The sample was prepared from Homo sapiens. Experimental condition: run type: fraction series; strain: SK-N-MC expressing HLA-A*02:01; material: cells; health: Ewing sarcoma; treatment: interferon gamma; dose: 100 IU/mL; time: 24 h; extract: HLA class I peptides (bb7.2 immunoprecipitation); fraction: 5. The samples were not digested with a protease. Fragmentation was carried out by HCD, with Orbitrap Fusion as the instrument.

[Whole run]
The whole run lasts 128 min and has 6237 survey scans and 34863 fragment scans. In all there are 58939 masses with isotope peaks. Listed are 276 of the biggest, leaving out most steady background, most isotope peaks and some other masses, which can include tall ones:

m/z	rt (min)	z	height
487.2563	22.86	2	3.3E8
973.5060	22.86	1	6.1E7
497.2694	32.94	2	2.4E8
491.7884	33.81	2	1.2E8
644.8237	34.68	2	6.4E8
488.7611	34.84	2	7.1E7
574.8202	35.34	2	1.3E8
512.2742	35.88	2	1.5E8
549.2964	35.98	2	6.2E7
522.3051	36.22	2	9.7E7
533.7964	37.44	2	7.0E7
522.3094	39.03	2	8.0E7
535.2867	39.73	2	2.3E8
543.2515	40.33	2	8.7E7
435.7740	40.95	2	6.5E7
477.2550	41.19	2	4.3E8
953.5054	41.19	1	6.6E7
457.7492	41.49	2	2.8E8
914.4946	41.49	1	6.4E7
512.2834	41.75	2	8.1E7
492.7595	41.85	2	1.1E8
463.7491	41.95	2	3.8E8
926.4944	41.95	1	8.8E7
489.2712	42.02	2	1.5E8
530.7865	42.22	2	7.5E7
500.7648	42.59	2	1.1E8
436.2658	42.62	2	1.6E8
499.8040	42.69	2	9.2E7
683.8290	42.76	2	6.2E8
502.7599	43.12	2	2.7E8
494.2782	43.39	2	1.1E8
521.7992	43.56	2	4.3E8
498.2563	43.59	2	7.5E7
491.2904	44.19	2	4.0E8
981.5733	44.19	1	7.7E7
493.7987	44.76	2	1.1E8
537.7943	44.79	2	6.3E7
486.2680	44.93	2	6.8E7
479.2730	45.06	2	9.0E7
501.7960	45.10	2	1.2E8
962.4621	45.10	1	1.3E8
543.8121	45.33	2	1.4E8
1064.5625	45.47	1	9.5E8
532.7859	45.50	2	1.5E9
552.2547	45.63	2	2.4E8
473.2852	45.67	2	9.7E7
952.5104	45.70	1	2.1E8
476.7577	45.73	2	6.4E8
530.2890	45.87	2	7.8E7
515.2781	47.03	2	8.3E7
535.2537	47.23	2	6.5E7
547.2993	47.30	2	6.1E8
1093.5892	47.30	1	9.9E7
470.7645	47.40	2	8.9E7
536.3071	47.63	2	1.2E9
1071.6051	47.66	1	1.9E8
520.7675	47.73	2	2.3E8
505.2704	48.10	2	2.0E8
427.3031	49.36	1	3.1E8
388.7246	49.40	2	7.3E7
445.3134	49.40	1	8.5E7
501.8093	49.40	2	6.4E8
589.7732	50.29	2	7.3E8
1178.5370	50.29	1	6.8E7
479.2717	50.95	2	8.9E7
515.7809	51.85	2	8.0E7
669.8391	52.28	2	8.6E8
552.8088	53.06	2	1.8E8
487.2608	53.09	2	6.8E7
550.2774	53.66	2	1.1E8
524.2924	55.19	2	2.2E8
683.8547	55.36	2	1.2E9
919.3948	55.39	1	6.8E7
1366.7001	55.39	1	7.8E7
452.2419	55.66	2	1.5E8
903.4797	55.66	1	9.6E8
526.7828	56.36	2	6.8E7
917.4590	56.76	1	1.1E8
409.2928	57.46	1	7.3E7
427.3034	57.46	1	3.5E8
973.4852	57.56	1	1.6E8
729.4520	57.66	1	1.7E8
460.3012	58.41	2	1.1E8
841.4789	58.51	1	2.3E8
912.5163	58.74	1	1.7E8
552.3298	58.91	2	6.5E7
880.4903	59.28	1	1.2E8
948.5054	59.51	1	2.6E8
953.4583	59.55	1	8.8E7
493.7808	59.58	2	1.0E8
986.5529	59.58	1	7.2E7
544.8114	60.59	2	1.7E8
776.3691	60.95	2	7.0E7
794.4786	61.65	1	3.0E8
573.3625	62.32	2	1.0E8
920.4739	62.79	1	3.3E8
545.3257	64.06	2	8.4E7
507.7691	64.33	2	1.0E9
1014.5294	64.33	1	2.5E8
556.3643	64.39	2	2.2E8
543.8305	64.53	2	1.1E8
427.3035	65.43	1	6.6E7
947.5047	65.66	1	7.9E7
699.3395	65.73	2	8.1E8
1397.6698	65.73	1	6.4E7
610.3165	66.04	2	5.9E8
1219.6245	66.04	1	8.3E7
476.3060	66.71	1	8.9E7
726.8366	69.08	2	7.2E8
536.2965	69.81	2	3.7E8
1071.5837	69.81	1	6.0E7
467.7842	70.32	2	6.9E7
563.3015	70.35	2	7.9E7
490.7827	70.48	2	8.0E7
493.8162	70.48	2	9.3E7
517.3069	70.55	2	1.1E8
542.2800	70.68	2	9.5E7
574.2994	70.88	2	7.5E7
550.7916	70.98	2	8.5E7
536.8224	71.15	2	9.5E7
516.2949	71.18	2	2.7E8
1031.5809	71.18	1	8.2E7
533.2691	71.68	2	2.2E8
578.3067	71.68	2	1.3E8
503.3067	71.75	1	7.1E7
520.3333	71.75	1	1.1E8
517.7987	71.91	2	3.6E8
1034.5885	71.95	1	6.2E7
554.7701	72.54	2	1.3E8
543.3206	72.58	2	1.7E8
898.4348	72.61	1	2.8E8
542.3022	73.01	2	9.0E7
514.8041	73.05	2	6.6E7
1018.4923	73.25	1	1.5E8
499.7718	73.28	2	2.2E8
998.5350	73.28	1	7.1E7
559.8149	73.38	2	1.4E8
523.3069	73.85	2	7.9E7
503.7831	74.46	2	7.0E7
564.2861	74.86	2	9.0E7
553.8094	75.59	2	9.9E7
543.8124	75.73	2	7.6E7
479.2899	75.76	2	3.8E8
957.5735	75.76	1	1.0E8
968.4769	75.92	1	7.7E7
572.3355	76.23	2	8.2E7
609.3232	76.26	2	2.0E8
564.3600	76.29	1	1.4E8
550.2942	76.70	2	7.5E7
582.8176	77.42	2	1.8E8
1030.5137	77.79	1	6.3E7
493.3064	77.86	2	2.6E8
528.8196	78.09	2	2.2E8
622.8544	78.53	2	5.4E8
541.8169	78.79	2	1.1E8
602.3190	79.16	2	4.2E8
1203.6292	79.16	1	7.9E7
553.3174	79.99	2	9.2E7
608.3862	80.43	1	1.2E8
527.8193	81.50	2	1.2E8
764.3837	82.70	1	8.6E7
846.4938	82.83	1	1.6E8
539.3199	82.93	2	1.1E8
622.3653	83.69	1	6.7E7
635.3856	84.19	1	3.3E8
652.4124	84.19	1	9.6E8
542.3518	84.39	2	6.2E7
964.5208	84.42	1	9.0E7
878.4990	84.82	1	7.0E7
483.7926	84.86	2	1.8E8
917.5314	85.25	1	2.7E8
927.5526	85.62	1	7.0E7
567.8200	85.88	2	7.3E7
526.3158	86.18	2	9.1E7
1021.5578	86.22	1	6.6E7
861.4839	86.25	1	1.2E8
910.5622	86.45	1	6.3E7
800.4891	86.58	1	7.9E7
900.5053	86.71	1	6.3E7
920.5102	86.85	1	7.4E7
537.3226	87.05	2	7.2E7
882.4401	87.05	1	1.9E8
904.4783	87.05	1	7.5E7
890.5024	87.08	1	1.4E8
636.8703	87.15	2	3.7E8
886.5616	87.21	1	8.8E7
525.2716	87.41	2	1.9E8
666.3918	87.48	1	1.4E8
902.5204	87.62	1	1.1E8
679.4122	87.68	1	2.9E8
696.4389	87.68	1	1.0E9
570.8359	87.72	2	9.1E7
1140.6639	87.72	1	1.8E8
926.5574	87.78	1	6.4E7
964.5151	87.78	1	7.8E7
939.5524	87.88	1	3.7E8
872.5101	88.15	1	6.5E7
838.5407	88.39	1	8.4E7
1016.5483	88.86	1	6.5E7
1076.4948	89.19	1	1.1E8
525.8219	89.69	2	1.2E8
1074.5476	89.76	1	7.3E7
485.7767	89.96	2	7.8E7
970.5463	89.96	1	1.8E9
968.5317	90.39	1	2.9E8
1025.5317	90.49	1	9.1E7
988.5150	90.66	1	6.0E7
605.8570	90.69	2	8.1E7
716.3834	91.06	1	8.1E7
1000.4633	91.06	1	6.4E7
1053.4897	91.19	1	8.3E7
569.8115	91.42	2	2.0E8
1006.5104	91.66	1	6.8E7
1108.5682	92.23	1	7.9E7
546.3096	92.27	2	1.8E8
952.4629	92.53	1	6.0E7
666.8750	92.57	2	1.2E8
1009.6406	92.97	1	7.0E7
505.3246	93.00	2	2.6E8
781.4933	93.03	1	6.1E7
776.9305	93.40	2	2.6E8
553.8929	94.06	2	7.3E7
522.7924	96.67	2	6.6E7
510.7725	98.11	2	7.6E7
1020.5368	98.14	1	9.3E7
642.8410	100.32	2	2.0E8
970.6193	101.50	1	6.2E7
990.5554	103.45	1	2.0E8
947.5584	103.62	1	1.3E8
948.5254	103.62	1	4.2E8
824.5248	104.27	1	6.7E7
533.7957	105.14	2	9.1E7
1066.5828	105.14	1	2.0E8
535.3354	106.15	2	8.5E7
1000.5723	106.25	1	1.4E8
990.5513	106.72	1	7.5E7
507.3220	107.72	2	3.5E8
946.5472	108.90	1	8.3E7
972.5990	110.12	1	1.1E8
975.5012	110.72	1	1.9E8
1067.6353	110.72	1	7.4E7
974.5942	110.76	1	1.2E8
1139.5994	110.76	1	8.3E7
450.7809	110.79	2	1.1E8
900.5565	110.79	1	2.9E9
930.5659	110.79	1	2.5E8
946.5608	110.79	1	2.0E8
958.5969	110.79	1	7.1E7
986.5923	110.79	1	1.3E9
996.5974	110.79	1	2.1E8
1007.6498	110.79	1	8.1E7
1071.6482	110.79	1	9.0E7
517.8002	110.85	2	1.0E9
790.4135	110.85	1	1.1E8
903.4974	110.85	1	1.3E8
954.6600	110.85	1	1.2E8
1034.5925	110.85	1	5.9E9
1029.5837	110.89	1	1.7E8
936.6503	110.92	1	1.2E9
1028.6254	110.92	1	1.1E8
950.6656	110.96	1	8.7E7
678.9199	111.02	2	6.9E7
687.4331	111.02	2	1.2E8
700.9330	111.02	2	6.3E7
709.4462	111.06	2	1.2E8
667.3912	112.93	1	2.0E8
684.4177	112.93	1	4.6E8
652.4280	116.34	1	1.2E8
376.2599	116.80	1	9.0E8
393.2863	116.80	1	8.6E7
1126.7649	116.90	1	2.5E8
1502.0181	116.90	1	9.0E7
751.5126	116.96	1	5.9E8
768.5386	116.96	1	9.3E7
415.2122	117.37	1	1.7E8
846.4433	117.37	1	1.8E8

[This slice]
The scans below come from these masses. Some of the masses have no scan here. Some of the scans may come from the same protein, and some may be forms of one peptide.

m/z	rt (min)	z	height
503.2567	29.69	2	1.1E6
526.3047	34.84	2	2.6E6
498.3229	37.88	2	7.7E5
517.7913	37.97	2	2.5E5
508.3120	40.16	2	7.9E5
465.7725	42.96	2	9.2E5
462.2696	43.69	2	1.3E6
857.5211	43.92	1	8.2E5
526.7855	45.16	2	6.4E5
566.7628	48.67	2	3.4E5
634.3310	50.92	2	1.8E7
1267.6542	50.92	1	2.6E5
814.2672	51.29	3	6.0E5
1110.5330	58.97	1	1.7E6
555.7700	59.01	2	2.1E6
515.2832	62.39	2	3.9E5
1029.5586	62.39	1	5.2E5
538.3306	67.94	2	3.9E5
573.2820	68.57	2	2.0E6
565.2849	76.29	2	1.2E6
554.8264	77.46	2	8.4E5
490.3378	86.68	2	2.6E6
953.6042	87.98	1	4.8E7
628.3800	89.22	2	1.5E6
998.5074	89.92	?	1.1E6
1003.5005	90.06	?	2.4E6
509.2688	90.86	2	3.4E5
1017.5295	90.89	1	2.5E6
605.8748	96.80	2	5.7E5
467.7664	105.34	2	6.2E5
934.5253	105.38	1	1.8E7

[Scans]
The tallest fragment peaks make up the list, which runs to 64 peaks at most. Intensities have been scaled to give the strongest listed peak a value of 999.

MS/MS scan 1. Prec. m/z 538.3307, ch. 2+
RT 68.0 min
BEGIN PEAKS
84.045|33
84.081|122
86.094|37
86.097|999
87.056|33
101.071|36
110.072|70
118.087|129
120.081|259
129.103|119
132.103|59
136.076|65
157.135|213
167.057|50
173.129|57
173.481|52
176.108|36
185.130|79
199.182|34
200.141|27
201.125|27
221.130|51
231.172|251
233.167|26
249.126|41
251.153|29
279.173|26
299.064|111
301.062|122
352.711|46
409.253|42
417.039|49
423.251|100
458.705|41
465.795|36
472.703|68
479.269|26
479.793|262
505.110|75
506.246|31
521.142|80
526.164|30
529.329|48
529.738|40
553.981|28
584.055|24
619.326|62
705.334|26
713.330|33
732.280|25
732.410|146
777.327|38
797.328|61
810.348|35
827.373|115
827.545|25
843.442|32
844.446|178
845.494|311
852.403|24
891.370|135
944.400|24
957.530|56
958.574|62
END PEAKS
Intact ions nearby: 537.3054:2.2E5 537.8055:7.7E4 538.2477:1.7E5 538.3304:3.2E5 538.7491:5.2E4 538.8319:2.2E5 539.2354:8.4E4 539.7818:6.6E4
Best hit: FTQKNILLV - 75%; or LSRFDLILV - 20%
Fragment annotation for the leading candidate:
m/z 118.09: y1+
m/z 231.17: y2+
m/z 827.55: y7+
m/z 249.13: b2+
m/z 619.33: b5+
m/z 732.41: b6+
m/z 845.49: b7+
m/z 423.25: b7++
m/z 958.57: b8+
m/z 479.79: b8++
m/z 221.13: a2+
m/z 529.33: p-H2O++
m/z 84.05: imm(Q-NH3)
m/z 84.08: imm(K-NH3)
m/z 86.10: imm(L/I)
m/z 87.06: imm(N)
m/z 101.07: imm(Q)
m/z 120.08: imm(F)

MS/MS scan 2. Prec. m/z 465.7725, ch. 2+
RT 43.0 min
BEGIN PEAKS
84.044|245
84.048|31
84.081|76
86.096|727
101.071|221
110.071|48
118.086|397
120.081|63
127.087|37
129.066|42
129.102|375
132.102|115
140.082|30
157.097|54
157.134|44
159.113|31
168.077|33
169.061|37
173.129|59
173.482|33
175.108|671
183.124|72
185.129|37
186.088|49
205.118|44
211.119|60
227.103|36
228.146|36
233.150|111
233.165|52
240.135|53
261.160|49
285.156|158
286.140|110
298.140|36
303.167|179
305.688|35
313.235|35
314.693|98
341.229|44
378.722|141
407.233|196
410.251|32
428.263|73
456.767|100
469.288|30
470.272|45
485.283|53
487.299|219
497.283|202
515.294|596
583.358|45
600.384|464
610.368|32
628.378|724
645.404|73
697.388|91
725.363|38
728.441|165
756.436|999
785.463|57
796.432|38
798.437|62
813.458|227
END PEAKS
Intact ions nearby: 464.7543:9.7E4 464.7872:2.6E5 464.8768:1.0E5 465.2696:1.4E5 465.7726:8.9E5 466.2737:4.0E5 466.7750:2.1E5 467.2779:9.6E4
Best hit: RALSSIQGV - 99%
Fragment annotation:
m/z 118.09: y1+
m/z 175.11: y2+
m/z 303.17: y3+
m/z 228.15: b2+
m/z 341.23: b3+
m/z 428.26: b4+
m/z 515.29: b5+
m/z 628.38: b6+
m/z 314.69: b6++
m/z 756.44: b7+
m/z 378.72: b7++
m/z 813.46: b8+
m/z 407.23: b8++
m/z 157.10: y2-H2O+
m/z 285.16: y3-H2O+
m/z 286.14: y3-NH3+
m/z 211.12: b2-NH3+
m/z 410.25: b4-H2O+
m/z 497.28: b5-H2O+
m/z 610.37: b6-H2O+
m/z 305.69: b6-H2O++
m/z 796.43: b8-NH3+
m/z 313.24: a3+
m/z 487.30: a5+
m/z 600.38: a6+
m/z 728.44: a7+
m/z 785.46: a8+
m/z 456.77: p-H2O++
m/z 157.13: int AL-CO
m/z 185.13: int AL
m/z 186.09: int QG
m/z 84.04: imm(Q-NH3)
m/z 86.10: imm(L/I)
m/z 101.07: imm(Q)

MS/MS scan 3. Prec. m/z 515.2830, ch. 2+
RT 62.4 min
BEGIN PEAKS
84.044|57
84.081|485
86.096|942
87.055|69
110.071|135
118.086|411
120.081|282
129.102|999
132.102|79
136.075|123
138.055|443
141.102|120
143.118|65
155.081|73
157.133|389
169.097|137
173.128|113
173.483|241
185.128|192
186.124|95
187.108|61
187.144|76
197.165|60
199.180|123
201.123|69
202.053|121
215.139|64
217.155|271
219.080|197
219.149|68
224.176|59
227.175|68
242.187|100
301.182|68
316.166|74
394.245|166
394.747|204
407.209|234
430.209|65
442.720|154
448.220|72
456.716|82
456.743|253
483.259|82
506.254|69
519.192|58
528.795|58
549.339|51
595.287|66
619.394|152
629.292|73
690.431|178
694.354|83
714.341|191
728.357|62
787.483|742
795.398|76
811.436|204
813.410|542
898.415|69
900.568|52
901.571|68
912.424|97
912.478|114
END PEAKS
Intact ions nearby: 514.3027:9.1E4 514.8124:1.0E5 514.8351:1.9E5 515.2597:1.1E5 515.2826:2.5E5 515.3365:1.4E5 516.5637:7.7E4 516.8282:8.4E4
Best hit: AIADTGANVVV - 90%
Fragment annotation:
m/z 118.09: y1+
m/z 217.16: y2+
m/z 185.13: b2+
m/z 714.34: b8+
m/z 813.41: b9+
m/z 912.48: b10+
m/z 795.40: b9-H2O+
m/z 157.13: a2+
m/z 86.10: imm(L/I)
m/z 87.06: imm(N)

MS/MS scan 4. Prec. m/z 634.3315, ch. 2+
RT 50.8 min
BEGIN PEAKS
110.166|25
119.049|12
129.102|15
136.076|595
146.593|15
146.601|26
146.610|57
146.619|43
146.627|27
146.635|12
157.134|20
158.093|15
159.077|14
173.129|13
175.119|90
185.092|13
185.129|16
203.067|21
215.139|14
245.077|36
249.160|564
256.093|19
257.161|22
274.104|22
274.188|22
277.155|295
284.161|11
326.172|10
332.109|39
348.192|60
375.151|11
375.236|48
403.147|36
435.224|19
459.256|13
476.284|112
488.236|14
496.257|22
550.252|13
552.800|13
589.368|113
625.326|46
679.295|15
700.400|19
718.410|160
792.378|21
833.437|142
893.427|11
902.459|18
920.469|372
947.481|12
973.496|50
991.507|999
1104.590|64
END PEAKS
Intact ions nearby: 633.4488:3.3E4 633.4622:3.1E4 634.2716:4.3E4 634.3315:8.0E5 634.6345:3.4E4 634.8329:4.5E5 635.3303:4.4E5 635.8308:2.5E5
Best hit: YLASDEITTVR - 99%
Fragment annotation:
m/z 175.12: y1+
m/z 274.19: y2+
m/z 375.24: y3+
m/z 476.28: y4+
m/z 589.37: y5+
m/z 718.41: y6+
m/z 833.44: y7+
m/z 920.47: y8+
m/z 991.51: y9+
m/z 496.26: y9++
m/z 1104.59: y10+
m/z 552.80: y10++
m/z 277.16: b2+
m/z 348.19: b3+
m/z 435.22: b4+
m/z 550.25: b5+
m/z 679.30: b6+
m/z 792.38: b7+
m/z 893.43: b8+
m/z 158.09: y1-NH3+
m/z 257.16: y2-NH3+
m/z 459.26: y4-NH3+
m/z 700.40: y6-H2O+
m/z 902.46: y8-H2O+
m/z 973.50: y9-H2O+
m/z 249.16: a2+
m/z 625.33: p-H2O++
m/z 157.13: int LA-CO
m/z 159.08: int AS
m/z 185.13: int LA
m/z 203.07: int SD
m/z 215.14: int IT
m/z 245.08: int DE
m/z 256.09: int ASD-H2O
m/z 274.10: int ASD
m/z 332.11: int SDE
m/z 403.15: int ASDE
m/z 136.08: imm(Y)

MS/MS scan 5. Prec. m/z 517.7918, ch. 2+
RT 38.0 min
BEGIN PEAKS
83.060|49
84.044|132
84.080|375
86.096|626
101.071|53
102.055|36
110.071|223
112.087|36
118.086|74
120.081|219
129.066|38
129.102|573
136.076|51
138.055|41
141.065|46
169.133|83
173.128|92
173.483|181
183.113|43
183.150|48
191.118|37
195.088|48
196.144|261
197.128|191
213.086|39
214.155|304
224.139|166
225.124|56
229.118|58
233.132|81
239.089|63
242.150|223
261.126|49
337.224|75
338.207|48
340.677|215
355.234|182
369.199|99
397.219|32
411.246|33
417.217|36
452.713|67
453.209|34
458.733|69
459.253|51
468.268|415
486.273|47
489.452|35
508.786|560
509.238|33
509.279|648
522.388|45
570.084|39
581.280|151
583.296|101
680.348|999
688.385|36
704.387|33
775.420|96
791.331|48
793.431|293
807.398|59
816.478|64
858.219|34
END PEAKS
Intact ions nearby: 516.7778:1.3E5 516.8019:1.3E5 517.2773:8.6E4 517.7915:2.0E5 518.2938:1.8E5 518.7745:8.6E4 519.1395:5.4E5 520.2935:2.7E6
Best hit: QLLPDGHRV - 99%
Fragment annotation:
m/z 118.09: y1+
m/z 411.25: y3+
m/z 468.27: y4+
m/z 583.30: y5+
m/z 680.35: y6+
m/z 340.68: y6++
m/z 793.43: y7+
m/z 397.22: y7++
m/z 242.15: b2+
m/z 355.23: b3+
m/z 459.25: b8++
m/z 775.42: y7-H2O+
m/z 224.14: b2-H2O+
m/z 225.12: b2-NH3+
m/z 337.22: b3-H2O+
m/z 338.21: b3-NH3+
m/z 101.07: a1+
m/z 214.16: a2+
m/z 508.79: p-H2O++
m/z 509.28: p-NH3++
m/z 195.09: int GH
m/z 213.09: int PD
m/z 84.04: imm(Q-NH3)
m/z 86.10: imm(L/I)
m/z 110.07: imm(H)
m/z 112.09: imm(R-NH3)

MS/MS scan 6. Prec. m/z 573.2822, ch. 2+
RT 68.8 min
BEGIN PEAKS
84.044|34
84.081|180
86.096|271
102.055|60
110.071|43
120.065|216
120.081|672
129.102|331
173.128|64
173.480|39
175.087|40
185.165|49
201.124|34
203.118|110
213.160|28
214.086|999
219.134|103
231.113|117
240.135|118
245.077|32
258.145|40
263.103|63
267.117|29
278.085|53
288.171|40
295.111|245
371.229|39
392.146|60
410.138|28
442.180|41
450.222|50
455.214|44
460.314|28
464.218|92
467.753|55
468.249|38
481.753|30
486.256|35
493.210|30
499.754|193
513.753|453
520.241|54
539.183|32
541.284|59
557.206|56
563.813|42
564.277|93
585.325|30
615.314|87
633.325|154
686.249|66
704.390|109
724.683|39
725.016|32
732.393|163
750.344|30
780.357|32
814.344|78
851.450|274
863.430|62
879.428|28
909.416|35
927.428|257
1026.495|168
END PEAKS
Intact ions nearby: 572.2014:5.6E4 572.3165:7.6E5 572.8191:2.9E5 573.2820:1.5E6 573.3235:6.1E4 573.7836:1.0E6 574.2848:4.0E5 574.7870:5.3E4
Best hit: FM[+15.9949]FDEKLVT - 99%
Fragment annotation:
m/z 120.07: y1+
m/z 219.13: y2+
m/z 460.31: y4+
m/z 851.45: y7+
m/z 295.11: b2+
m/z 442.18: b3+
m/z 557.21: b4+
m/z 686.25: b5+
m/z 814.34: b6+
m/z 927.43: b7+
m/z 464.22: b7++
m/z 1026.50: b8+
m/z 513.75: b8++
m/z 102.06: y1-H2O+
m/z 201.12: y2-H2O+
m/z 231.11: b2-CH4SO+
m/z 493.21: b4-CH4SO+
m/z 750.34: b6-CH4SO+
m/z 863.43: b7-CH4SO+
m/z 909.42: b7-H2O+
m/z 455.21: b7-H2O++
m/z 267.12: a2+
m/z 541.28: p-CH4SO++
m/z 564.28: p-H2O++
m/z 185.17: int LV-CO
m/z 213.16: int LV
m/z 240.14: int EK-H2O
m/z 245.08: int DE
m/z 258.15: int EK
m/z 263.10: int FD
m/z 371.23: int EKL
m/z 392.15: int FDE
m/z 410.14: int M[+15.9949]FD
m/z 486.26: int DEKL
m/z 520.24: int FDEK
m/z 539.18: int M[+15.9949]FDE
m/z 84.04: imm(E-H2O)
m/z 84.08: imm(K-NH3)
m/z 86.10: imm(L/I)
m/z 120.08: imm(F)

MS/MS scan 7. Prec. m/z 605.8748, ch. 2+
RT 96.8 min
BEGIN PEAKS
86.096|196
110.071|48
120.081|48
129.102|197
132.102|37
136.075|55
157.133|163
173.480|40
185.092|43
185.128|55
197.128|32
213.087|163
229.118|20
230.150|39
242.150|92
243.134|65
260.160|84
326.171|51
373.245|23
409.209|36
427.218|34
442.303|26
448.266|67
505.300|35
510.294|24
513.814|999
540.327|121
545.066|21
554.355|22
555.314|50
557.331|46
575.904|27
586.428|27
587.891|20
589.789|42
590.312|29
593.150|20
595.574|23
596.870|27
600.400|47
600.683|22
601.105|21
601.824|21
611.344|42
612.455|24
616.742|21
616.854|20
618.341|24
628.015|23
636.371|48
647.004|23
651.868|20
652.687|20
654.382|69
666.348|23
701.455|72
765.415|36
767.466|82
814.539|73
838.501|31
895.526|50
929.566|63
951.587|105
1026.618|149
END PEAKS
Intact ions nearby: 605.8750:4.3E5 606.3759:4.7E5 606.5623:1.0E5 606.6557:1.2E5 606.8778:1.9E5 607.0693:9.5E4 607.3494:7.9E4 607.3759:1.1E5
Best hit: ALPDLTKVIQL - 99%
Fragment annotation:
m/z 132.10: y1+
m/z 260.16: y2+
m/z 373.25: y3+
m/z 701.46: y6+
m/z 814.54: y7+
m/z 929.57: y8+
m/z 1026.62: y9+
m/z 513.81: y9++
m/z 185.13: b2+
m/z 510.29: b5+
m/z 611.34: b6+
m/z 838.50: b8+
m/z 951.59: b9+
m/z 540.33: b10++
m/z 242.15: y2-H2O+
m/z 243.13: y2-NH3+
m/z 505.30: y9-NH3++
m/z 157.13: a2+
m/z 596.87: p-H2O++
m/z 185.09: int PD-CO
m/z 213.09: int PD
m/z 229.12: int DL
m/z 230.15: int TK
m/z 326.17: int LPD
m/z 427.22: int PDLT
m/z 442.30: int LTKV
m/z 555.31: int PDLTK
m/z 654.38: int PDLTKV
m/z 86.10: imm(L/I)

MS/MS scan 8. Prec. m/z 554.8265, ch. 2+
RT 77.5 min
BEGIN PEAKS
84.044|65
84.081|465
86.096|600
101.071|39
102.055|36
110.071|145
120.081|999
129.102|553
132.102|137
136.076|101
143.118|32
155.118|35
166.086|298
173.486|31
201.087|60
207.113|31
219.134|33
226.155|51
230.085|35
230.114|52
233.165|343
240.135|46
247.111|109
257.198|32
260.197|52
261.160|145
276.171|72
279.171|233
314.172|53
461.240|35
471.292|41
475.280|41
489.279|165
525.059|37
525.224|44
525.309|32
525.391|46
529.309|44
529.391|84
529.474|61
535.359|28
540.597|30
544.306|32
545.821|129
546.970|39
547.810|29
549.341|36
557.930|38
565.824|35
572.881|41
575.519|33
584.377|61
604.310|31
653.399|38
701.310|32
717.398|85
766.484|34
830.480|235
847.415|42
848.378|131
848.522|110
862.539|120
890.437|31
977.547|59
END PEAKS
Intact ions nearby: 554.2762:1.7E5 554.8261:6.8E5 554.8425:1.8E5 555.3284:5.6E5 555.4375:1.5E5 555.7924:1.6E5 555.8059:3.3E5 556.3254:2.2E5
Best hit: VM[+15.9949]TQKLLFL - 99%
Fragment annotation:
m/z 132.10: y1+
m/z 279.17: y2+
m/z 862.54: y7+
m/z 247.11: b2+
m/z 604.31: b5+
m/z 717.40: b6+
m/z 830.48: b7+
m/z 977.55: b8+
m/z 489.28: b8++
m/z 261.16: y2-H2O+
m/z 653.40: b6-CH4SO+
m/z 766.48: b7-CH4SO+
m/z 545.82: p-H2O++
m/z 230.11: int TQ
m/z 471.29: int TQKL
m/z 84.04: imm(Q-NH3)
m/z 84.08: imm(K-NH3)
m/z 86.10: imm(L/I)
m/z 101.07: imm(Q)
m/z 120.08: imm(F)

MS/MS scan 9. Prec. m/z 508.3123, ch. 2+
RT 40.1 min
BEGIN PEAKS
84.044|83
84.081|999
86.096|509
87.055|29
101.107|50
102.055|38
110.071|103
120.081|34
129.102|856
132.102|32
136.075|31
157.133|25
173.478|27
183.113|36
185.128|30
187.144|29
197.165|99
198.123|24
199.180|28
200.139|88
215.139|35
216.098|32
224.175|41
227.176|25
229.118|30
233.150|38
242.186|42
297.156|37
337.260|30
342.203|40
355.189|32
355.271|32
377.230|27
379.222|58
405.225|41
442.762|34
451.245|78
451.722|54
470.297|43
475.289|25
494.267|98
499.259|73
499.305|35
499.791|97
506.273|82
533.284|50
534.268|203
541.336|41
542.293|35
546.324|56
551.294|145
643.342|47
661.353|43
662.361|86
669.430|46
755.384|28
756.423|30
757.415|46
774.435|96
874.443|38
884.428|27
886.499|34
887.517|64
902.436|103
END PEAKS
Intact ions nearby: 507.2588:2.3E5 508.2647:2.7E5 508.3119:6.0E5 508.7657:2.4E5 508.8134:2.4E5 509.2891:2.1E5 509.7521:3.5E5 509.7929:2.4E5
Best hit: KLLDAKNTI - 99%
Fragment annotation:
m/z 132.10: y1+
m/z 233.15: y2+
m/z 475.29: y4+
m/z 546.32: y5+
m/z 661.35: y6+
m/z 774.44: y7+
m/z 887.52: y8+
m/z 242.19: b2+
m/z 355.27: b3+
m/z 470.30: b4+
m/z 541.34: b5+
m/z 669.43: b6+
m/z 442.76: b8++
m/z 215.14: y2-H2O+
m/z 643.34: y6-H2O+
m/z 756.42: y7-H2O+
m/z 757.42: y7-NH3+
m/z 224.18: b2-H2O+
m/z 337.26: b3-H2O+
m/z 101.11: a1+
m/z 499.31: p-H2O++
m/z 342.20: int LLD
m/z 84.08: imm(K-NH3)
m/z 86.10: imm(L/I)
m/z 87.06: imm(N)

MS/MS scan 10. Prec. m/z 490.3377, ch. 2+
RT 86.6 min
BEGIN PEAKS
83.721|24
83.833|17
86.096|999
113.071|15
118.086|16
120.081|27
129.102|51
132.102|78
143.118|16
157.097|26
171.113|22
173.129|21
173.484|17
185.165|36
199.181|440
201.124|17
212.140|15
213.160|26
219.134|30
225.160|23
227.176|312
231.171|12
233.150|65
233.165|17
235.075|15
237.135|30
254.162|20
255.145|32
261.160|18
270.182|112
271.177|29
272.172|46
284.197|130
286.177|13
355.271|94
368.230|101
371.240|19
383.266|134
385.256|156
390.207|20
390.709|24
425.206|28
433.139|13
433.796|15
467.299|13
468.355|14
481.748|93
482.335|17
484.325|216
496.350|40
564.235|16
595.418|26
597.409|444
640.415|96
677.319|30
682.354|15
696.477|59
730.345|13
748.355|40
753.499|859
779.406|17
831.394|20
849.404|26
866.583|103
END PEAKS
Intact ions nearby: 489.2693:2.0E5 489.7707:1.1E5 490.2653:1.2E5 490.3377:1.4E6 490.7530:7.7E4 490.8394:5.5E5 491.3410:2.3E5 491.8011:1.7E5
Best hit: ILGVLVPRL - 99%
Fragment annotation:
m/z 132.10: y1+
m/z 385.26: y3+
m/z 484.33: y4+
m/z 597.41: y5+
m/z 696.48: y6+
m/z 753.50: y7+
m/z 866.58: y8+
m/z 433.80: y8++
m/z 227.18: b2+
m/z 284.20: b3+
m/z 383.27: b4+
m/z 496.35: b5+
m/z 595.42: b6+
m/z 271.18: y2-NH3+
m/z 368.23: y3-NH3+
m/z 467.30: y4-NH3+
m/z 199.18: a2+
m/z 355.27: a4+
m/z 468.36: a5+
m/z 129.10: int GV-CO
m/z 143.12: int LG-CO
m/z 157.10: int GV
m/z 171.11: int LG
m/z 185.17: int VL-CO
m/z 213.16: int VL
m/z 254.16: int PR
m/z 270.18: int LGV
m/z 86.10: imm(L/I)

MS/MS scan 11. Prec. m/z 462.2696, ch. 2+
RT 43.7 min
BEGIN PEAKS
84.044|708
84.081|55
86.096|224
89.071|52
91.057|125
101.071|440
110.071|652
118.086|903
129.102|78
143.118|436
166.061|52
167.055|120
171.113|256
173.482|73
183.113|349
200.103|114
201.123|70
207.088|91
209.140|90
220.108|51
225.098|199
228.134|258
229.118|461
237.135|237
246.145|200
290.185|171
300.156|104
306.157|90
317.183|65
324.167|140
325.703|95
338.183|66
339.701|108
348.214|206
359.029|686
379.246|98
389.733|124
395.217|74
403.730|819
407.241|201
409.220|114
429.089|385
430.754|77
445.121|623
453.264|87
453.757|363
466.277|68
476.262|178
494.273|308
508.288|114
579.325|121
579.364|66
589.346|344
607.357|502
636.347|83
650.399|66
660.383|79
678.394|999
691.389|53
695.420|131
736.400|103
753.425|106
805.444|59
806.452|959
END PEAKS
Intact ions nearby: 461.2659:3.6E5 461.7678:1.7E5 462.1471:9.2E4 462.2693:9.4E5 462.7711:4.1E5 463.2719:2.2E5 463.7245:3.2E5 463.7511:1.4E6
Best hit: SLVHAVAGAV - 99%
Fragment annotation:
m/z 118.09: y1+
m/z 246.15: y3+
m/z 317.18: y4+
m/z 201.12: b2+
m/z 508.29: b5+
m/z 607.36: b6+
m/z 678.39: b7+
m/z 339.70: b7++
m/z 806.45: b9+
m/z 403.73: b9++
m/z 171.11: y2-H2O+
m/z 228.13: y3-H2O+
m/z 183.11: b2-H2O+
m/z 589.35: b6-H2O+
m/z 660.38: b7-H2O+
m/z 579.36: a6+
m/z 650.40: a7+
m/z 453.26: p-H2O++
m/z 453.76: p-NH3++
m/z 200.10: int AGA
m/z 209.14: int VH-CO
m/z 237.14: int VH
m/z 407.24: int VHAV
m/z 86.10: imm(L/I)
m/z 110.07: imm(H)

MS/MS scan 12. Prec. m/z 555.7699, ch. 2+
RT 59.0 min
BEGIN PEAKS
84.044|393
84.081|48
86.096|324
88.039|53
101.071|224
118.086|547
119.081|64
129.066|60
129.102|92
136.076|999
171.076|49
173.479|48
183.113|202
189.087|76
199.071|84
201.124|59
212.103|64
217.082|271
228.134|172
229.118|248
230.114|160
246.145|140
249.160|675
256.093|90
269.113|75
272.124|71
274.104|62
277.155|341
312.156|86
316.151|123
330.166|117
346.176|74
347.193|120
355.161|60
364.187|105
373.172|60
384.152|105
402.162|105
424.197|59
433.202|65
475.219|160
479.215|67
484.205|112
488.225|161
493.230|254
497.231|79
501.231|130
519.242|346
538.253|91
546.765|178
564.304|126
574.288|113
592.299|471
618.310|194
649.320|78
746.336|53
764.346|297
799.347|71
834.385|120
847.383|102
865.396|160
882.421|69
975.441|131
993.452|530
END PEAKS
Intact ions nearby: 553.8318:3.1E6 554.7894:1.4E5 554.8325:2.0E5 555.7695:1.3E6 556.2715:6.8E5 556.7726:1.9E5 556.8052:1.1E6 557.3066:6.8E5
Best hit: YLSEVGDTQV - 99%
Fragment annotation:
m/z 118.09: y1+
m/z 246.15: y2+
m/z 347.19: y3+
m/z 519.24: y5+
m/z 618.31: y6+
m/z 834.39: y8+
m/z 277.16: b2+
m/z 364.19: b3+
m/z 493.23: b4+
m/z 592.30: b5+
m/z 649.32: b6+
m/z 764.35: b7+
m/z 865.40: b8+
m/z 993.45: b9+
m/z 228.13: y2-H2O+
m/z 229.12: y2-NH3+
m/z 330.17: y3-NH3+
m/z 501.23: y5-H2O+
m/z 346.18: b3-H2O+
m/z 475.22: b4-H2O+
m/z 574.29: b5-H2O+
m/z 746.34: b7-H2O+
m/z 847.38: b8-H2O+
m/z 975.44: b9-H2O+
m/z 249.16: a2+
m/z 564.30: a5+
m/z 546.77: p-H2O++
m/z 183.11: int LS-H2O
m/z 189.09: int SE-CO
m/z 199.07: int SE-H2O
m/z 201.12: int LS
m/z 212.10: int TQ-H2O
m/z 217.08: int SE
m/z 230.11: int TQ
m/z 256.09: int GDT-H2O
m/z 272.12: int VGD
m/z 274.10: int GDT
m/z 316.15: int SEV
m/z 373.17: int SEVG
m/z 402.16: int GDTQ
m/z 84.04: imm(E-H2O)
m/z 86.10: imm(L/I)
m/z 88.04: imm(D)
m/z 101.07: imm(Q)
m/z 136.08: imm(Y)

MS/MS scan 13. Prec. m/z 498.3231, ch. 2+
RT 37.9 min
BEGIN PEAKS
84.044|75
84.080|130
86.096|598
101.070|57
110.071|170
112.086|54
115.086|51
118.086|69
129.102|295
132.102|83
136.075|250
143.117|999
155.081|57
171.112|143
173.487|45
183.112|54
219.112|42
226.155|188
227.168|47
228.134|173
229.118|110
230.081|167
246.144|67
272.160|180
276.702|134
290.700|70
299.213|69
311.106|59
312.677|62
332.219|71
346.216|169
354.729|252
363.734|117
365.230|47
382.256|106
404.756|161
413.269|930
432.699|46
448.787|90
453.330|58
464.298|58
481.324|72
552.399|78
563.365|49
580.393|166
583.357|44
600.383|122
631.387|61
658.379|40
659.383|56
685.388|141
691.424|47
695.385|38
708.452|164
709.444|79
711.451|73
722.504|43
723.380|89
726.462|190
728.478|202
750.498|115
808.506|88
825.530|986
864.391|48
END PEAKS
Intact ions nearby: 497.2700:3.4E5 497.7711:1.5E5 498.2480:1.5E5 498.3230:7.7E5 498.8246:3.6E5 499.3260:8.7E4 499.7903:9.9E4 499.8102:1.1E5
Best hit: GLPKRVVQV - 99%
Fragment annotation:
m/z 118.09: y1+
m/z 246.14: y2+
m/z 600.38: y5+
m/z 728.48: y6+
m/z 825.53: y7+
m/z 413.27: y7++
m/z 171.11: b2+
m/z 750.50: b7+
m/z 228.13: y2-H2O+
m/z 229.12: y2-NH3+
m/z 583.36: y5-NH3+
m/z 711.45: y6-NH3+
m/z 808.51: y7-NH3+
m/z 404.76: y7-NH3++
m/z 143.12: a2+
m/z 722.50: a7+
m/z 226.16: int PK
m/z 382.26: int PKR
m/z 481.32: int PKRV
m/z 580.39: int PKRVV
m/z 708.45: int PKRVVQ
m/z 84.04: imm(Q-NH3)
m/z 84.08: imm(K-NH3)
m/z 86.10: imm(L/I)
m/z 101.07: imm(Q)
m/z 112.09: imm(R-NH3)

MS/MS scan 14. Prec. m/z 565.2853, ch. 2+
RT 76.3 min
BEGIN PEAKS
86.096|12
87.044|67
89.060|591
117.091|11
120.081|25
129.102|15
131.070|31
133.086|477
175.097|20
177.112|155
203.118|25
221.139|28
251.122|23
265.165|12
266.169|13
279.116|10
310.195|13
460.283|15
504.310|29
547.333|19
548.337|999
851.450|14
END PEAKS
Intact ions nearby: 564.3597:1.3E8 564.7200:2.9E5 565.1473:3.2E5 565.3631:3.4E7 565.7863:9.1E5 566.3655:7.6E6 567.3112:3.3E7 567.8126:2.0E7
Best hit: FMFDEKLVT - 60%
Fragment annotation:
m/z 851.45: y7+
m/z 279.12: b2+
m/z 251.12: a2+
m/z 86.10: imm(L/I)
m/z 120.08: imm(F)

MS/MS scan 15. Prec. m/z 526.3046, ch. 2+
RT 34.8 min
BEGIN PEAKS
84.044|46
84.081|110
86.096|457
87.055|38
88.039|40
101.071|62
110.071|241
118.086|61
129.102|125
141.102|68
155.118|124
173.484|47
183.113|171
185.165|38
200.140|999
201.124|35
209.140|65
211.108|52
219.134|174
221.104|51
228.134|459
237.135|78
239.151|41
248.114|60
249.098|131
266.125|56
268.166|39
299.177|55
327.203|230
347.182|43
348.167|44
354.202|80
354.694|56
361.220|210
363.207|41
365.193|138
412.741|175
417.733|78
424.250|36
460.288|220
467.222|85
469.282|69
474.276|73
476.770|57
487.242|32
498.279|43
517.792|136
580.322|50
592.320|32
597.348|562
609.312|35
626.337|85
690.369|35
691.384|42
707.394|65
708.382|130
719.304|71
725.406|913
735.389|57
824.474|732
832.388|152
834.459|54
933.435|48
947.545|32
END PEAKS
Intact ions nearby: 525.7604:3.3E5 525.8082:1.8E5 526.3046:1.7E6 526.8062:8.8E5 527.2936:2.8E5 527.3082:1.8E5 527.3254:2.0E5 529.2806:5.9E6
Best hit: NLVQHVRSV - 99%
Fragment annotation:
m/z 118.09: y1+
m/z 361.22: y3+
m/z 460.29: y4+
m/z 597.35: y5+
m/z 299.18: y5++
m/z 725.41: y6+
m/z 363.21: y6++
m/z 824.47: y7+
m/z 412.74: y7++
m/z 469.28: y8++
m/z 228.13: b2+
m/z 327.20: b3+
m/z 592.32: b5+
m/z 691.38: b6+
m/z 424.25: b7++
m/z 580.32: y5-NH3+
m/z 707.39: y6-H2O+
m/z 708.38: y6-NH3+
m/z 354.20: y6-H2O++
m/z 354.69: y6-NH3++
m/z 211.11: b2-NH3+
m/z 87.06: a1+
m/z 200.14: a2+
m/z 517.79: p-NH3++
m/z 209.14: int HV-CO
m/z 237.14: int HV
m/z 266.13: int QH
m/z 365.19: int VQH
m/z 84.04: imm(Q-NH3)
m/z 86.10: imm(L/I)
m/z 101.07: imm(Q)
m/z 110.07: imm(H)

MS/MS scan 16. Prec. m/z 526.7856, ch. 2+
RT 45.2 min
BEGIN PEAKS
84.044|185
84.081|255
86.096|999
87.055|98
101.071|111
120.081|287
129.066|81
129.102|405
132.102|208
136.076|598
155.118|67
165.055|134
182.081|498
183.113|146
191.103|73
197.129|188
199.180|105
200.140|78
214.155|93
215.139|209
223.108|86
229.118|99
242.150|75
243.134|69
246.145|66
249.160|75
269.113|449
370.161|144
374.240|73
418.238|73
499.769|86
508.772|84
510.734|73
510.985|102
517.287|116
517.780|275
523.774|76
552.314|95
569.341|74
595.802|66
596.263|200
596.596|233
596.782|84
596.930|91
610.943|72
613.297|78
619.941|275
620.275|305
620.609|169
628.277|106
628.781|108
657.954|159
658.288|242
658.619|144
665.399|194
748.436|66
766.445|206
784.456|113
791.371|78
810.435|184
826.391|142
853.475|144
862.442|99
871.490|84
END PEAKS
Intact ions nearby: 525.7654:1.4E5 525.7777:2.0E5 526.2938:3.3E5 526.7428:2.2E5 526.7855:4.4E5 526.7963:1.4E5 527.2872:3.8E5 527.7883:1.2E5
Best hit: ELAKQITSY - 80%
Fragment annotation:
m/z 182.08: y1+
m/z 269.11: y2+
m/z 370.16: y3+
m/z 810.44: y7+
m/z 243.13: b2+
m/z 784.46: b7+
m/z 871.49: b8+
m/z 552.31: b5-H2O+
m/z 665.40: b6-H2O+
m/z 766.45: b7-H2O+
m/z 853.48: b8-H2O+
m/z 215.14: a2+
m/z 517.78: p-H2O++
m/z 200.14: int AK
m/z 214.16: int QI-CO
m/z 242.15: int QI
m/z 84.04: imm(E-H2O)
m/z 84.08: imm(K-NH3)
m/z 86.10: imm(L/I)
m/z 101.07: imm(Q)
m/z 136.08: imm(Y)

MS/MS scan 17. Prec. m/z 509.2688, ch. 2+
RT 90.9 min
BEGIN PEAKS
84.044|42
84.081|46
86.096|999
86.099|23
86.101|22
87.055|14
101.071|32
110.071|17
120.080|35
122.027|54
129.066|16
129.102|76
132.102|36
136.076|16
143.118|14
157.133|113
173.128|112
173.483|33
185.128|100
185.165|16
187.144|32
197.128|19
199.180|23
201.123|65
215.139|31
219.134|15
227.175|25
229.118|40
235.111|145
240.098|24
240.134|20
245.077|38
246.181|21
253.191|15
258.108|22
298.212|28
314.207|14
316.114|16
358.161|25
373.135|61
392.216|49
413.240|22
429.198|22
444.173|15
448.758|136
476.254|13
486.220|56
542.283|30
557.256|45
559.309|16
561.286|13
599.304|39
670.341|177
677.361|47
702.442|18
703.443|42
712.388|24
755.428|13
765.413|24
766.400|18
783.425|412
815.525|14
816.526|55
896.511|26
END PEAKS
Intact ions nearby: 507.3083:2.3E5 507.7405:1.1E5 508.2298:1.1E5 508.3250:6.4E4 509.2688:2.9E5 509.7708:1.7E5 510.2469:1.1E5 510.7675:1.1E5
Best hit: ALIDEQILC - 99%
Fragment annotation:
m/z 122.03: y1+
m/z 235.11: y2+
m/z 476.25: y4+
m/z 185.13: b2+
m/z 298.21: b3+
m/z 413.24: b4+
m/z 542.28: b5+
m/z 670.34: b6+
m/z 783.43: b7+
m/z 896.51: b8+
m/z 765.41: b7-H2O+
m/z 766.40: b7-NH3+
m/z 157.13: a2+
m/z 755.43: a7+
m/z 199.18: int LI-CO
m/z 201.12: int ID-CO
m/z 227.18: int LI
m/z 229.12: int ID
m/z 240.10: int EQ-H2O
m/z 245.08: int DE
m/z 258.11: int EQ
m/z 358.16: int IDE
m/z 373.14: int DEQ
m/z 486.22: int IDEQ
m/z 84.04: imm(E-H2O)
m/z 86.10: imm(L/I)
m/z 101.07: imm(Q)

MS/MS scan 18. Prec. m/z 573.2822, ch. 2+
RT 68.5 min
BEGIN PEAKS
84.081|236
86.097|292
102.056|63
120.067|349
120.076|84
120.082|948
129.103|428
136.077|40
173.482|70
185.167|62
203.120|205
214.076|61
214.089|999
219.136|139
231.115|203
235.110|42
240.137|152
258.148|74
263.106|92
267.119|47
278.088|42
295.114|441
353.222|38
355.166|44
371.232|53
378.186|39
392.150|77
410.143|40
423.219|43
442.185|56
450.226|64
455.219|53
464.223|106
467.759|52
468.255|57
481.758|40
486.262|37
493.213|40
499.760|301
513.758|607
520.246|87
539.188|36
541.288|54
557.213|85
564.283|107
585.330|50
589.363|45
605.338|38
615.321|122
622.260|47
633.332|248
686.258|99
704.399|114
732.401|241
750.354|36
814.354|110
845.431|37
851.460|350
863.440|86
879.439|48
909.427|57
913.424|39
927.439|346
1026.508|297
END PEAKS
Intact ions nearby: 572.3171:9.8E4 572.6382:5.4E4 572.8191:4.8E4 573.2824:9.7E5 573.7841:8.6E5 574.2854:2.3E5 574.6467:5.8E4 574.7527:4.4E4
The same precursor as scan 6 and at about the same time. Recurring here: scan 6's b6+, b7+, b7++, b8+, b8++, y1+, y2+ and y7+.
Best hit: FM[+15.9949]FDEKLVT - 99%
Fragment annotation:
m/z 120.07: y1+
m/z 219.14: y2+
m/z 589.36: y5+
m/z 851.46: y7+
m/z 295.11: b2+
m/z 442.19: b3+
m/z 557.21: b4+
m/z 686.26: b5+
m/z 814.35: b6+
m/z 927.44: b7+
m/z 464.22: b7++
m/z 1026.51: b8+
m/z 513.76: b8++
m/z 102.06: y1-H2O+
m/z 231.12: b2-CH4SO+
m/z 378.19: b3-CH4SO+
m/z 493.21: b4-CH4SO+
m/z 622.26: b5-CH4SO+
m/z 750.35: b6-CH4SO+
m/z 863.44: b7-CH4SO+
m/z 909.43: b7-H2O+
m/z 455.22: b7-H2O++
m/z 267.12: a2+
m/z 541.29: p-CH4SO++
m/z 564.28: p-H2O++
m/z 235.11: int FD-CO
m/z 240.14: int EK-H2O
m/z 258.15: int EK
m/z 263.11: int FD
m/z 353.22: int EKL-H2O
m/z 371.23: int EKL
m/z 392.15: int FDE
m/z 410.14: int M[+15.9949]FD
m/z 486.26: int DEKL
m/z 520.25: int FDEK
m/z 539.19: int M[+15.9949]FDE
m/z 84.08: imm(K-NH3)
m/z 86.10: imm(L/I)
m/z 120.08: imm(F)

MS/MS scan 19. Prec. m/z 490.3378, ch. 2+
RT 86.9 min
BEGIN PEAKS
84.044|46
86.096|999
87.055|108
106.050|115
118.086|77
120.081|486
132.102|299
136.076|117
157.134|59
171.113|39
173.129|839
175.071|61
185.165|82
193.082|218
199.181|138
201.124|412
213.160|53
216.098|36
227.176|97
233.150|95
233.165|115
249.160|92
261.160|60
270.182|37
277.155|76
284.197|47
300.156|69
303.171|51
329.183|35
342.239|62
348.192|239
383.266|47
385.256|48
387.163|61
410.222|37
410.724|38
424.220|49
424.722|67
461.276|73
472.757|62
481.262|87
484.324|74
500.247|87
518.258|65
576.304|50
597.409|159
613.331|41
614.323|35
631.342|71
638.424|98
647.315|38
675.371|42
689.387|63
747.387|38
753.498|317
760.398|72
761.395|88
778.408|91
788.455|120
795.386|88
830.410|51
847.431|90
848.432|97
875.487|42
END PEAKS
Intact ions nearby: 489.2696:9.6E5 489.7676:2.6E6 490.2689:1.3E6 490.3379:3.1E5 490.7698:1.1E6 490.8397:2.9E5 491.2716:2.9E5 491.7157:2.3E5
Same precursor as scan 10 and at about the same time. Shared peaks include that scan's b2+, b3+, b4+, y1+, y3+, y4+, y5+ and y7+.
Best hit: ILGVLVPRL - 99%
Fragment annotation:
m/z 132.10: y1+
m/z 385.26: y3+
m/z 484.32: y4+
m/z 597.41: y5+
m/z 753.50: y7+
m/z 227.18: b2+
m/z 284.20: b3+
m/z 383.27: b4+
m/z 199.18: a2+
m/z 270.18: int LGV
m/z 86.10: imm(L/I)
Looks chimeric with: SLFLGNNTI, 2+, precursor 489.77. Ions: b2+ 201.12, y2+ 233.15, b3+ 348.19, b4+ 461.28, y5+ 518.26, y6+ 631.34, y7+ 778.41, b8+ 847.43

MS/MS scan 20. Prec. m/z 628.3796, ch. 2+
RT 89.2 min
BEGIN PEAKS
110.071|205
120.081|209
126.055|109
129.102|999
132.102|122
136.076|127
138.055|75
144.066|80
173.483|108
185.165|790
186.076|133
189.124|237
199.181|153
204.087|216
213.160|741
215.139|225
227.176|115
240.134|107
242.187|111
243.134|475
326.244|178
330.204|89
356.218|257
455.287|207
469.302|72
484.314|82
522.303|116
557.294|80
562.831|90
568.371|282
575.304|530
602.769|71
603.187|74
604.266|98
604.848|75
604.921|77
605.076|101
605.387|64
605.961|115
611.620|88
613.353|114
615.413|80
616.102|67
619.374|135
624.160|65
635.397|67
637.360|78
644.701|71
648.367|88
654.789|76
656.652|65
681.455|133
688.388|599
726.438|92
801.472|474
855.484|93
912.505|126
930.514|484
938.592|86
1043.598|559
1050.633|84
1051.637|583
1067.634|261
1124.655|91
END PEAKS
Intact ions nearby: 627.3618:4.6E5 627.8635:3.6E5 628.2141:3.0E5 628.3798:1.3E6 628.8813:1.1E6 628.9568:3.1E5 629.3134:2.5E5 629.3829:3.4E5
Best hit: VLLEIIKEEGL - 99%
Fragment annotation:
m/z 132.10: y1+
m/z 189.12: y2+
m/z 575.30: y5+
m/z 688.39: y6+
m/z 801.47: y7+
m/z 930.51: y8+
m/z 1043.60: y9+
m/z 522.30: y9++
m/z 213.16: b2+
m/z 326.24: b3+
m/z 455.29: b4+
m/z 568.37: b5+
m/z 681.46: b6+
m/z 938.59: b8+
m/z 1067.63: b9+
m/z 1124.66: b10+
m/z 562.83: b10++
m/z 557.29: y5-H2O+
m/z 912.51: y8-H2O+
m/z 185.17: a2+
m/z 619.37: p-H2O++
m/z 199.18: int LL-CO
m/z 215.14: int LE-CO
m/z 227.18: int LL
m/z 242.19: int IK
m/z 243.13: int LE
m/z 356.22: int LLE
m/z 469.30: int LLEI
m/z 484.31: int EIIK

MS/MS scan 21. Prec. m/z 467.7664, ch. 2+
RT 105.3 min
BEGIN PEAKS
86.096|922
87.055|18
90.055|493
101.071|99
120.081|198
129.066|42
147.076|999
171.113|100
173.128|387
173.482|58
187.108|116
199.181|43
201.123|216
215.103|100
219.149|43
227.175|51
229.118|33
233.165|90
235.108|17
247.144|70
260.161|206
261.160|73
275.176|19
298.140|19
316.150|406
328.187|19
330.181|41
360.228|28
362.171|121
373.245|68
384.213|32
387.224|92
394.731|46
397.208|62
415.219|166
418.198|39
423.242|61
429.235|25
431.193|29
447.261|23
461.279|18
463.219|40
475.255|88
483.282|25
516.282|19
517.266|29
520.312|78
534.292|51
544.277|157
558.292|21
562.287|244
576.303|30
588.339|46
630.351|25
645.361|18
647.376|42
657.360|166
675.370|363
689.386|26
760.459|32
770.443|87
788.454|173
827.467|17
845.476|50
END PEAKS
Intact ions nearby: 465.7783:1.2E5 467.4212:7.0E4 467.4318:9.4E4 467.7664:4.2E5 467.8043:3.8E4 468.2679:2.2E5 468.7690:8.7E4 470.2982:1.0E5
Best hit: SLDVFIIGA - 99%
Fragment annotation:
m/z 90.06: y1+
m/z 147.08: y2+
m/z 260.16: y3+
m/z 373.25: y4+
m/z 520.31: y5+
m/z 201.12: b2+
m/z 316.15: b3+
m/z 415.22: b4+
m/z 562.29: b5+
m/z 675.37: b6+
m/z 788.45: b7+
m/z 845.48: b8+
m/z 129.07: y2-H2O+
m/z 298.14: b3-H2O+
m/z 397.21: b4-H2O+
m/z 544.28: b5-H2O+
m/z 657.36: b6-H2O+
m/z 770.44: b7-H2O+
m/z 827.47: b8-H2O+
m/z 173.13: a2+
m/z 387.22: a4+
m/z 534.29: a5+
m/z 647.38: a6+
m/z 760.46: a7+
m/z 171.11: int IG
m/z 187.11: int DV-CO
m/z 199.18: int II-CO
m/z 215.10: int DV
m/z 219.15: int VF-CO
m/z 227.18: int II
m/z 229.12: int LD
m/z 233.17: int FI-CO
m/z 247.14: int VF
m/z 261.16: int FI
m/z 328.19: int LDV
m/z 360.23: int VFI
m/z 362.17: int DVF
m/z 475.26: int LDVF
m/z 86.10: imm(L/I)
m/z 120.08: imm(F)

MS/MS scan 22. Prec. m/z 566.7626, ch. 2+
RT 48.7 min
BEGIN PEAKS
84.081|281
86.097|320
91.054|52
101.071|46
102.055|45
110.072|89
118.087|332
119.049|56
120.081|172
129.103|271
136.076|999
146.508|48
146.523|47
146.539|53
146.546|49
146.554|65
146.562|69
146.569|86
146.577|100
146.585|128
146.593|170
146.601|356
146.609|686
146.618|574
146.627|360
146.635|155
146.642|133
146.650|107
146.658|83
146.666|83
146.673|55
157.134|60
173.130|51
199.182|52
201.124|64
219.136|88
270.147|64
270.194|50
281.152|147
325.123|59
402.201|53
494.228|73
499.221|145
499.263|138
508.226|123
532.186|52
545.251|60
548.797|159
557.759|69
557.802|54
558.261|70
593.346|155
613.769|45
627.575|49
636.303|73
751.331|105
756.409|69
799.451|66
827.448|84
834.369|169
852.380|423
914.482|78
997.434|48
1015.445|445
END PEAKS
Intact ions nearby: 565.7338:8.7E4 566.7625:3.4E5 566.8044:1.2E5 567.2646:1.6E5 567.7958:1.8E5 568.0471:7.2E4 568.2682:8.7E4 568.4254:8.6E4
Best hit: KSADFSDTYV - 99%
Fragment annotation:
m/z 118.09: y1+
m/z 281.15: y2+
m/z 402.20: b4+
m/z 636.30: b6+
m/z 751.33: b7+
m/z 852.38: b8+
m/z 1015.45: b9+
m/z 508.23: b9++
m/z 270.15: b3-NH3+
m/z 834.37: b8-H2O+
m/z 997.43: b9-H2O+
m/z 499.22: b9-H2O++
m/z 557.76: p-H2O++
m/z 84.08: imm(K-NH3)
m/z 120.08: imm(F)
m/z 136.08: imm(Y)
m/z 558.26: p-H2O++ 13C

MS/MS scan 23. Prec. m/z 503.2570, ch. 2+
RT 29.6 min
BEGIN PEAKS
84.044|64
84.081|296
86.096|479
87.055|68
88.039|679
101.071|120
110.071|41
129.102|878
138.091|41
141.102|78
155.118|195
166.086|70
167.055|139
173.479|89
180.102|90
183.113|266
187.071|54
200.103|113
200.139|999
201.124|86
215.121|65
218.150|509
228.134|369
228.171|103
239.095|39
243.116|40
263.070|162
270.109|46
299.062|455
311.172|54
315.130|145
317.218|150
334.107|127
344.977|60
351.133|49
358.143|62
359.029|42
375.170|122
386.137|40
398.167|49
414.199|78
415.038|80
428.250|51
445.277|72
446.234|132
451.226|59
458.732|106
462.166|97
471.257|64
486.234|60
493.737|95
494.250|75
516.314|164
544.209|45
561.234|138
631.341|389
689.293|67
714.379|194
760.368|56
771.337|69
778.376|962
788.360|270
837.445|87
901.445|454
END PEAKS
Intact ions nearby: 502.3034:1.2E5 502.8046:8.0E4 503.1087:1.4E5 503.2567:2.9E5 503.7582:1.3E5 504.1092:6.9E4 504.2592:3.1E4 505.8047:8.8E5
Best hit: NLM[+15.9949]DAQVKA - 99%
Fragment annotation:
m/z 218.15: y2+
m/z 317.22: y3+
m/z 445.28: y4+
m/z 516.31: y5+
m/z 631.34: y6+
m/z 778.38: y7+
m/z 446.23: y8++
m/z 228.13: b2+
m/z 375.17: b3+
m/z 561.23: b5+
m/z 689.29: b6+
m/z 788.36: b7+
m/z 458.73: b8++
m/z 201.12: y2-NH3+
m/z 428.25: y4-NH3+
m/z 714.38: y7-CH4SO+
m/z 760.37: y7-H2O+
m/z 311.17: b3-CH4SO+
m/z 358.14: b3-NH3+
m/z 544.21: b5-NH3+
m/z 771.34: b7-NH3+
m/z 87.06: a1+
m/z 200.14: a2+
m/z 471.26: p-CH4SO++
m/z 494.25: p-H2O++
m/z 187.07: int DA
m/z 200.10: int AQ
m/z 228.17: int VK
m/z 263.07: int M[+15.9949]D
m/z 315.13: int DAQ
m/z 334.11: int M[+15.9949]DA
m/z 414.20: int DAQV
m/z 462.17: int M[+15.9949]DAQ
m/z 84.04: imm(Q-NH3)
m/z 84.08: imm(K-NH3)
m/z 86.10: imm(L/I)
m/z 88.04: imm(D)
m/z 101.07: imm(Q)

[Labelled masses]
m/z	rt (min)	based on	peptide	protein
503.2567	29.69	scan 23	NLM[+15.9949]DAQVKA	CCT8
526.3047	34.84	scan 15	NLVQHVRSV	ZFHX4
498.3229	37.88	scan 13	GLPKRVVQV	ZFHX4 (or a close relative)
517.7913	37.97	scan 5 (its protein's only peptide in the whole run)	QLLPDGHRV	PALD1 (rests on one peptide)
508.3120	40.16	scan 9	KLLDAKNTI	TJAP1
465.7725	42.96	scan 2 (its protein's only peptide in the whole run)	RALSSIQGV	FAAP100 (rests on one peptide)
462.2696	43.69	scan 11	SLVHAVAGAV	SLC25A17
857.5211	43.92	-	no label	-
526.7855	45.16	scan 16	ELAKQITSY (uncertain)	CCT8, if the peptide is right
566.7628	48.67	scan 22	KSADFSDTYV	ZFHX4
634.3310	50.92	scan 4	YLASDEITTVR	OPA1
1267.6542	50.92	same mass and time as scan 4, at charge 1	YLASDEITTVR	OPA1
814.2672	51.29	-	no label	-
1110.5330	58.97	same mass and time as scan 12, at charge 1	YLSEVGDTQV	CCT8
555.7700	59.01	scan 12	YLSEVGDTQV	CCT8
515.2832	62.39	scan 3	AIADTGANVVV	CCT8
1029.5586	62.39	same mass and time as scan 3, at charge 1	AIADTGANVVV	CCT8
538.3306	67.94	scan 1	FTQKNILLV (uncertain)	ZFHX4 (or a close relative), if the peptide is right
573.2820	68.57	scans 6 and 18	FM[+15.9949]FDEKLVT	PPP6C
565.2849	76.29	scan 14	FMFDEKLVT (uncertain)	PPP6C, if the peptide is right
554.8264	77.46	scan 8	VM[+15.9949]TQKLLFL	TELO2
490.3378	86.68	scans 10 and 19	ILGVLVPRL	TELO2
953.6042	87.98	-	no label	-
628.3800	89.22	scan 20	VLLEIIKEEGL	SLC25A17
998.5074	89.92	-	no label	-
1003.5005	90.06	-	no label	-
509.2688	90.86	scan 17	ALIDEQILC	PPP6C
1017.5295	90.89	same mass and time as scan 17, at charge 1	ALIDEQILC	PPP6C
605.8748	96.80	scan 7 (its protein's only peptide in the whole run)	ALPDLTKVIQL	DNAJC3 (rests on one peptide)
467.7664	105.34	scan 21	SLDVFIIGA	SLC25A17
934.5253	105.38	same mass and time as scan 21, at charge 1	SLDVFIIGA	SLC25A17

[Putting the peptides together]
- Scans 3, 12 and 23: 3 peptides of T-complex protein 1 subunit theta (CCT8, P50990). These scans cover residues 274-292 and 351-360 of its 548 residues. Scan 16 may belong here too.
- Scans 6, 17 and 18: 2 peptides of Serine/threonine-protein phosphatase 6 catalytic subunit (PPP6C, O00743). These scans cover residues 153-161 and 246-254 of its 305 residues. Scan 14 may belong here too.
- Scans 8, 10 and 19: 2 peptides of Telomere length regulation protein TEL2 homolog (TELO2, Q9Y4R8). These scans cover residues 230-238 and 298-306 of its 837 residues.
- Scans 11, 20 and 21: 3 peptides of Peroxisomal membrane protein PMP34 (SLC25A17, O43808). These scans cover residues 9-18, 51-61 and 202-210 of its 307 residues.
- Scans 13, 15 and 22: 3 peptides of Zinc finger homeobox protein 4 (ZFHX4, Q86UP3). These scans cover residues 1035-1043, 2922-2930 and 3337-3346 of its 3567 residues. 1 of the peptides could also come from a close relative. Scan 1 may belong here too.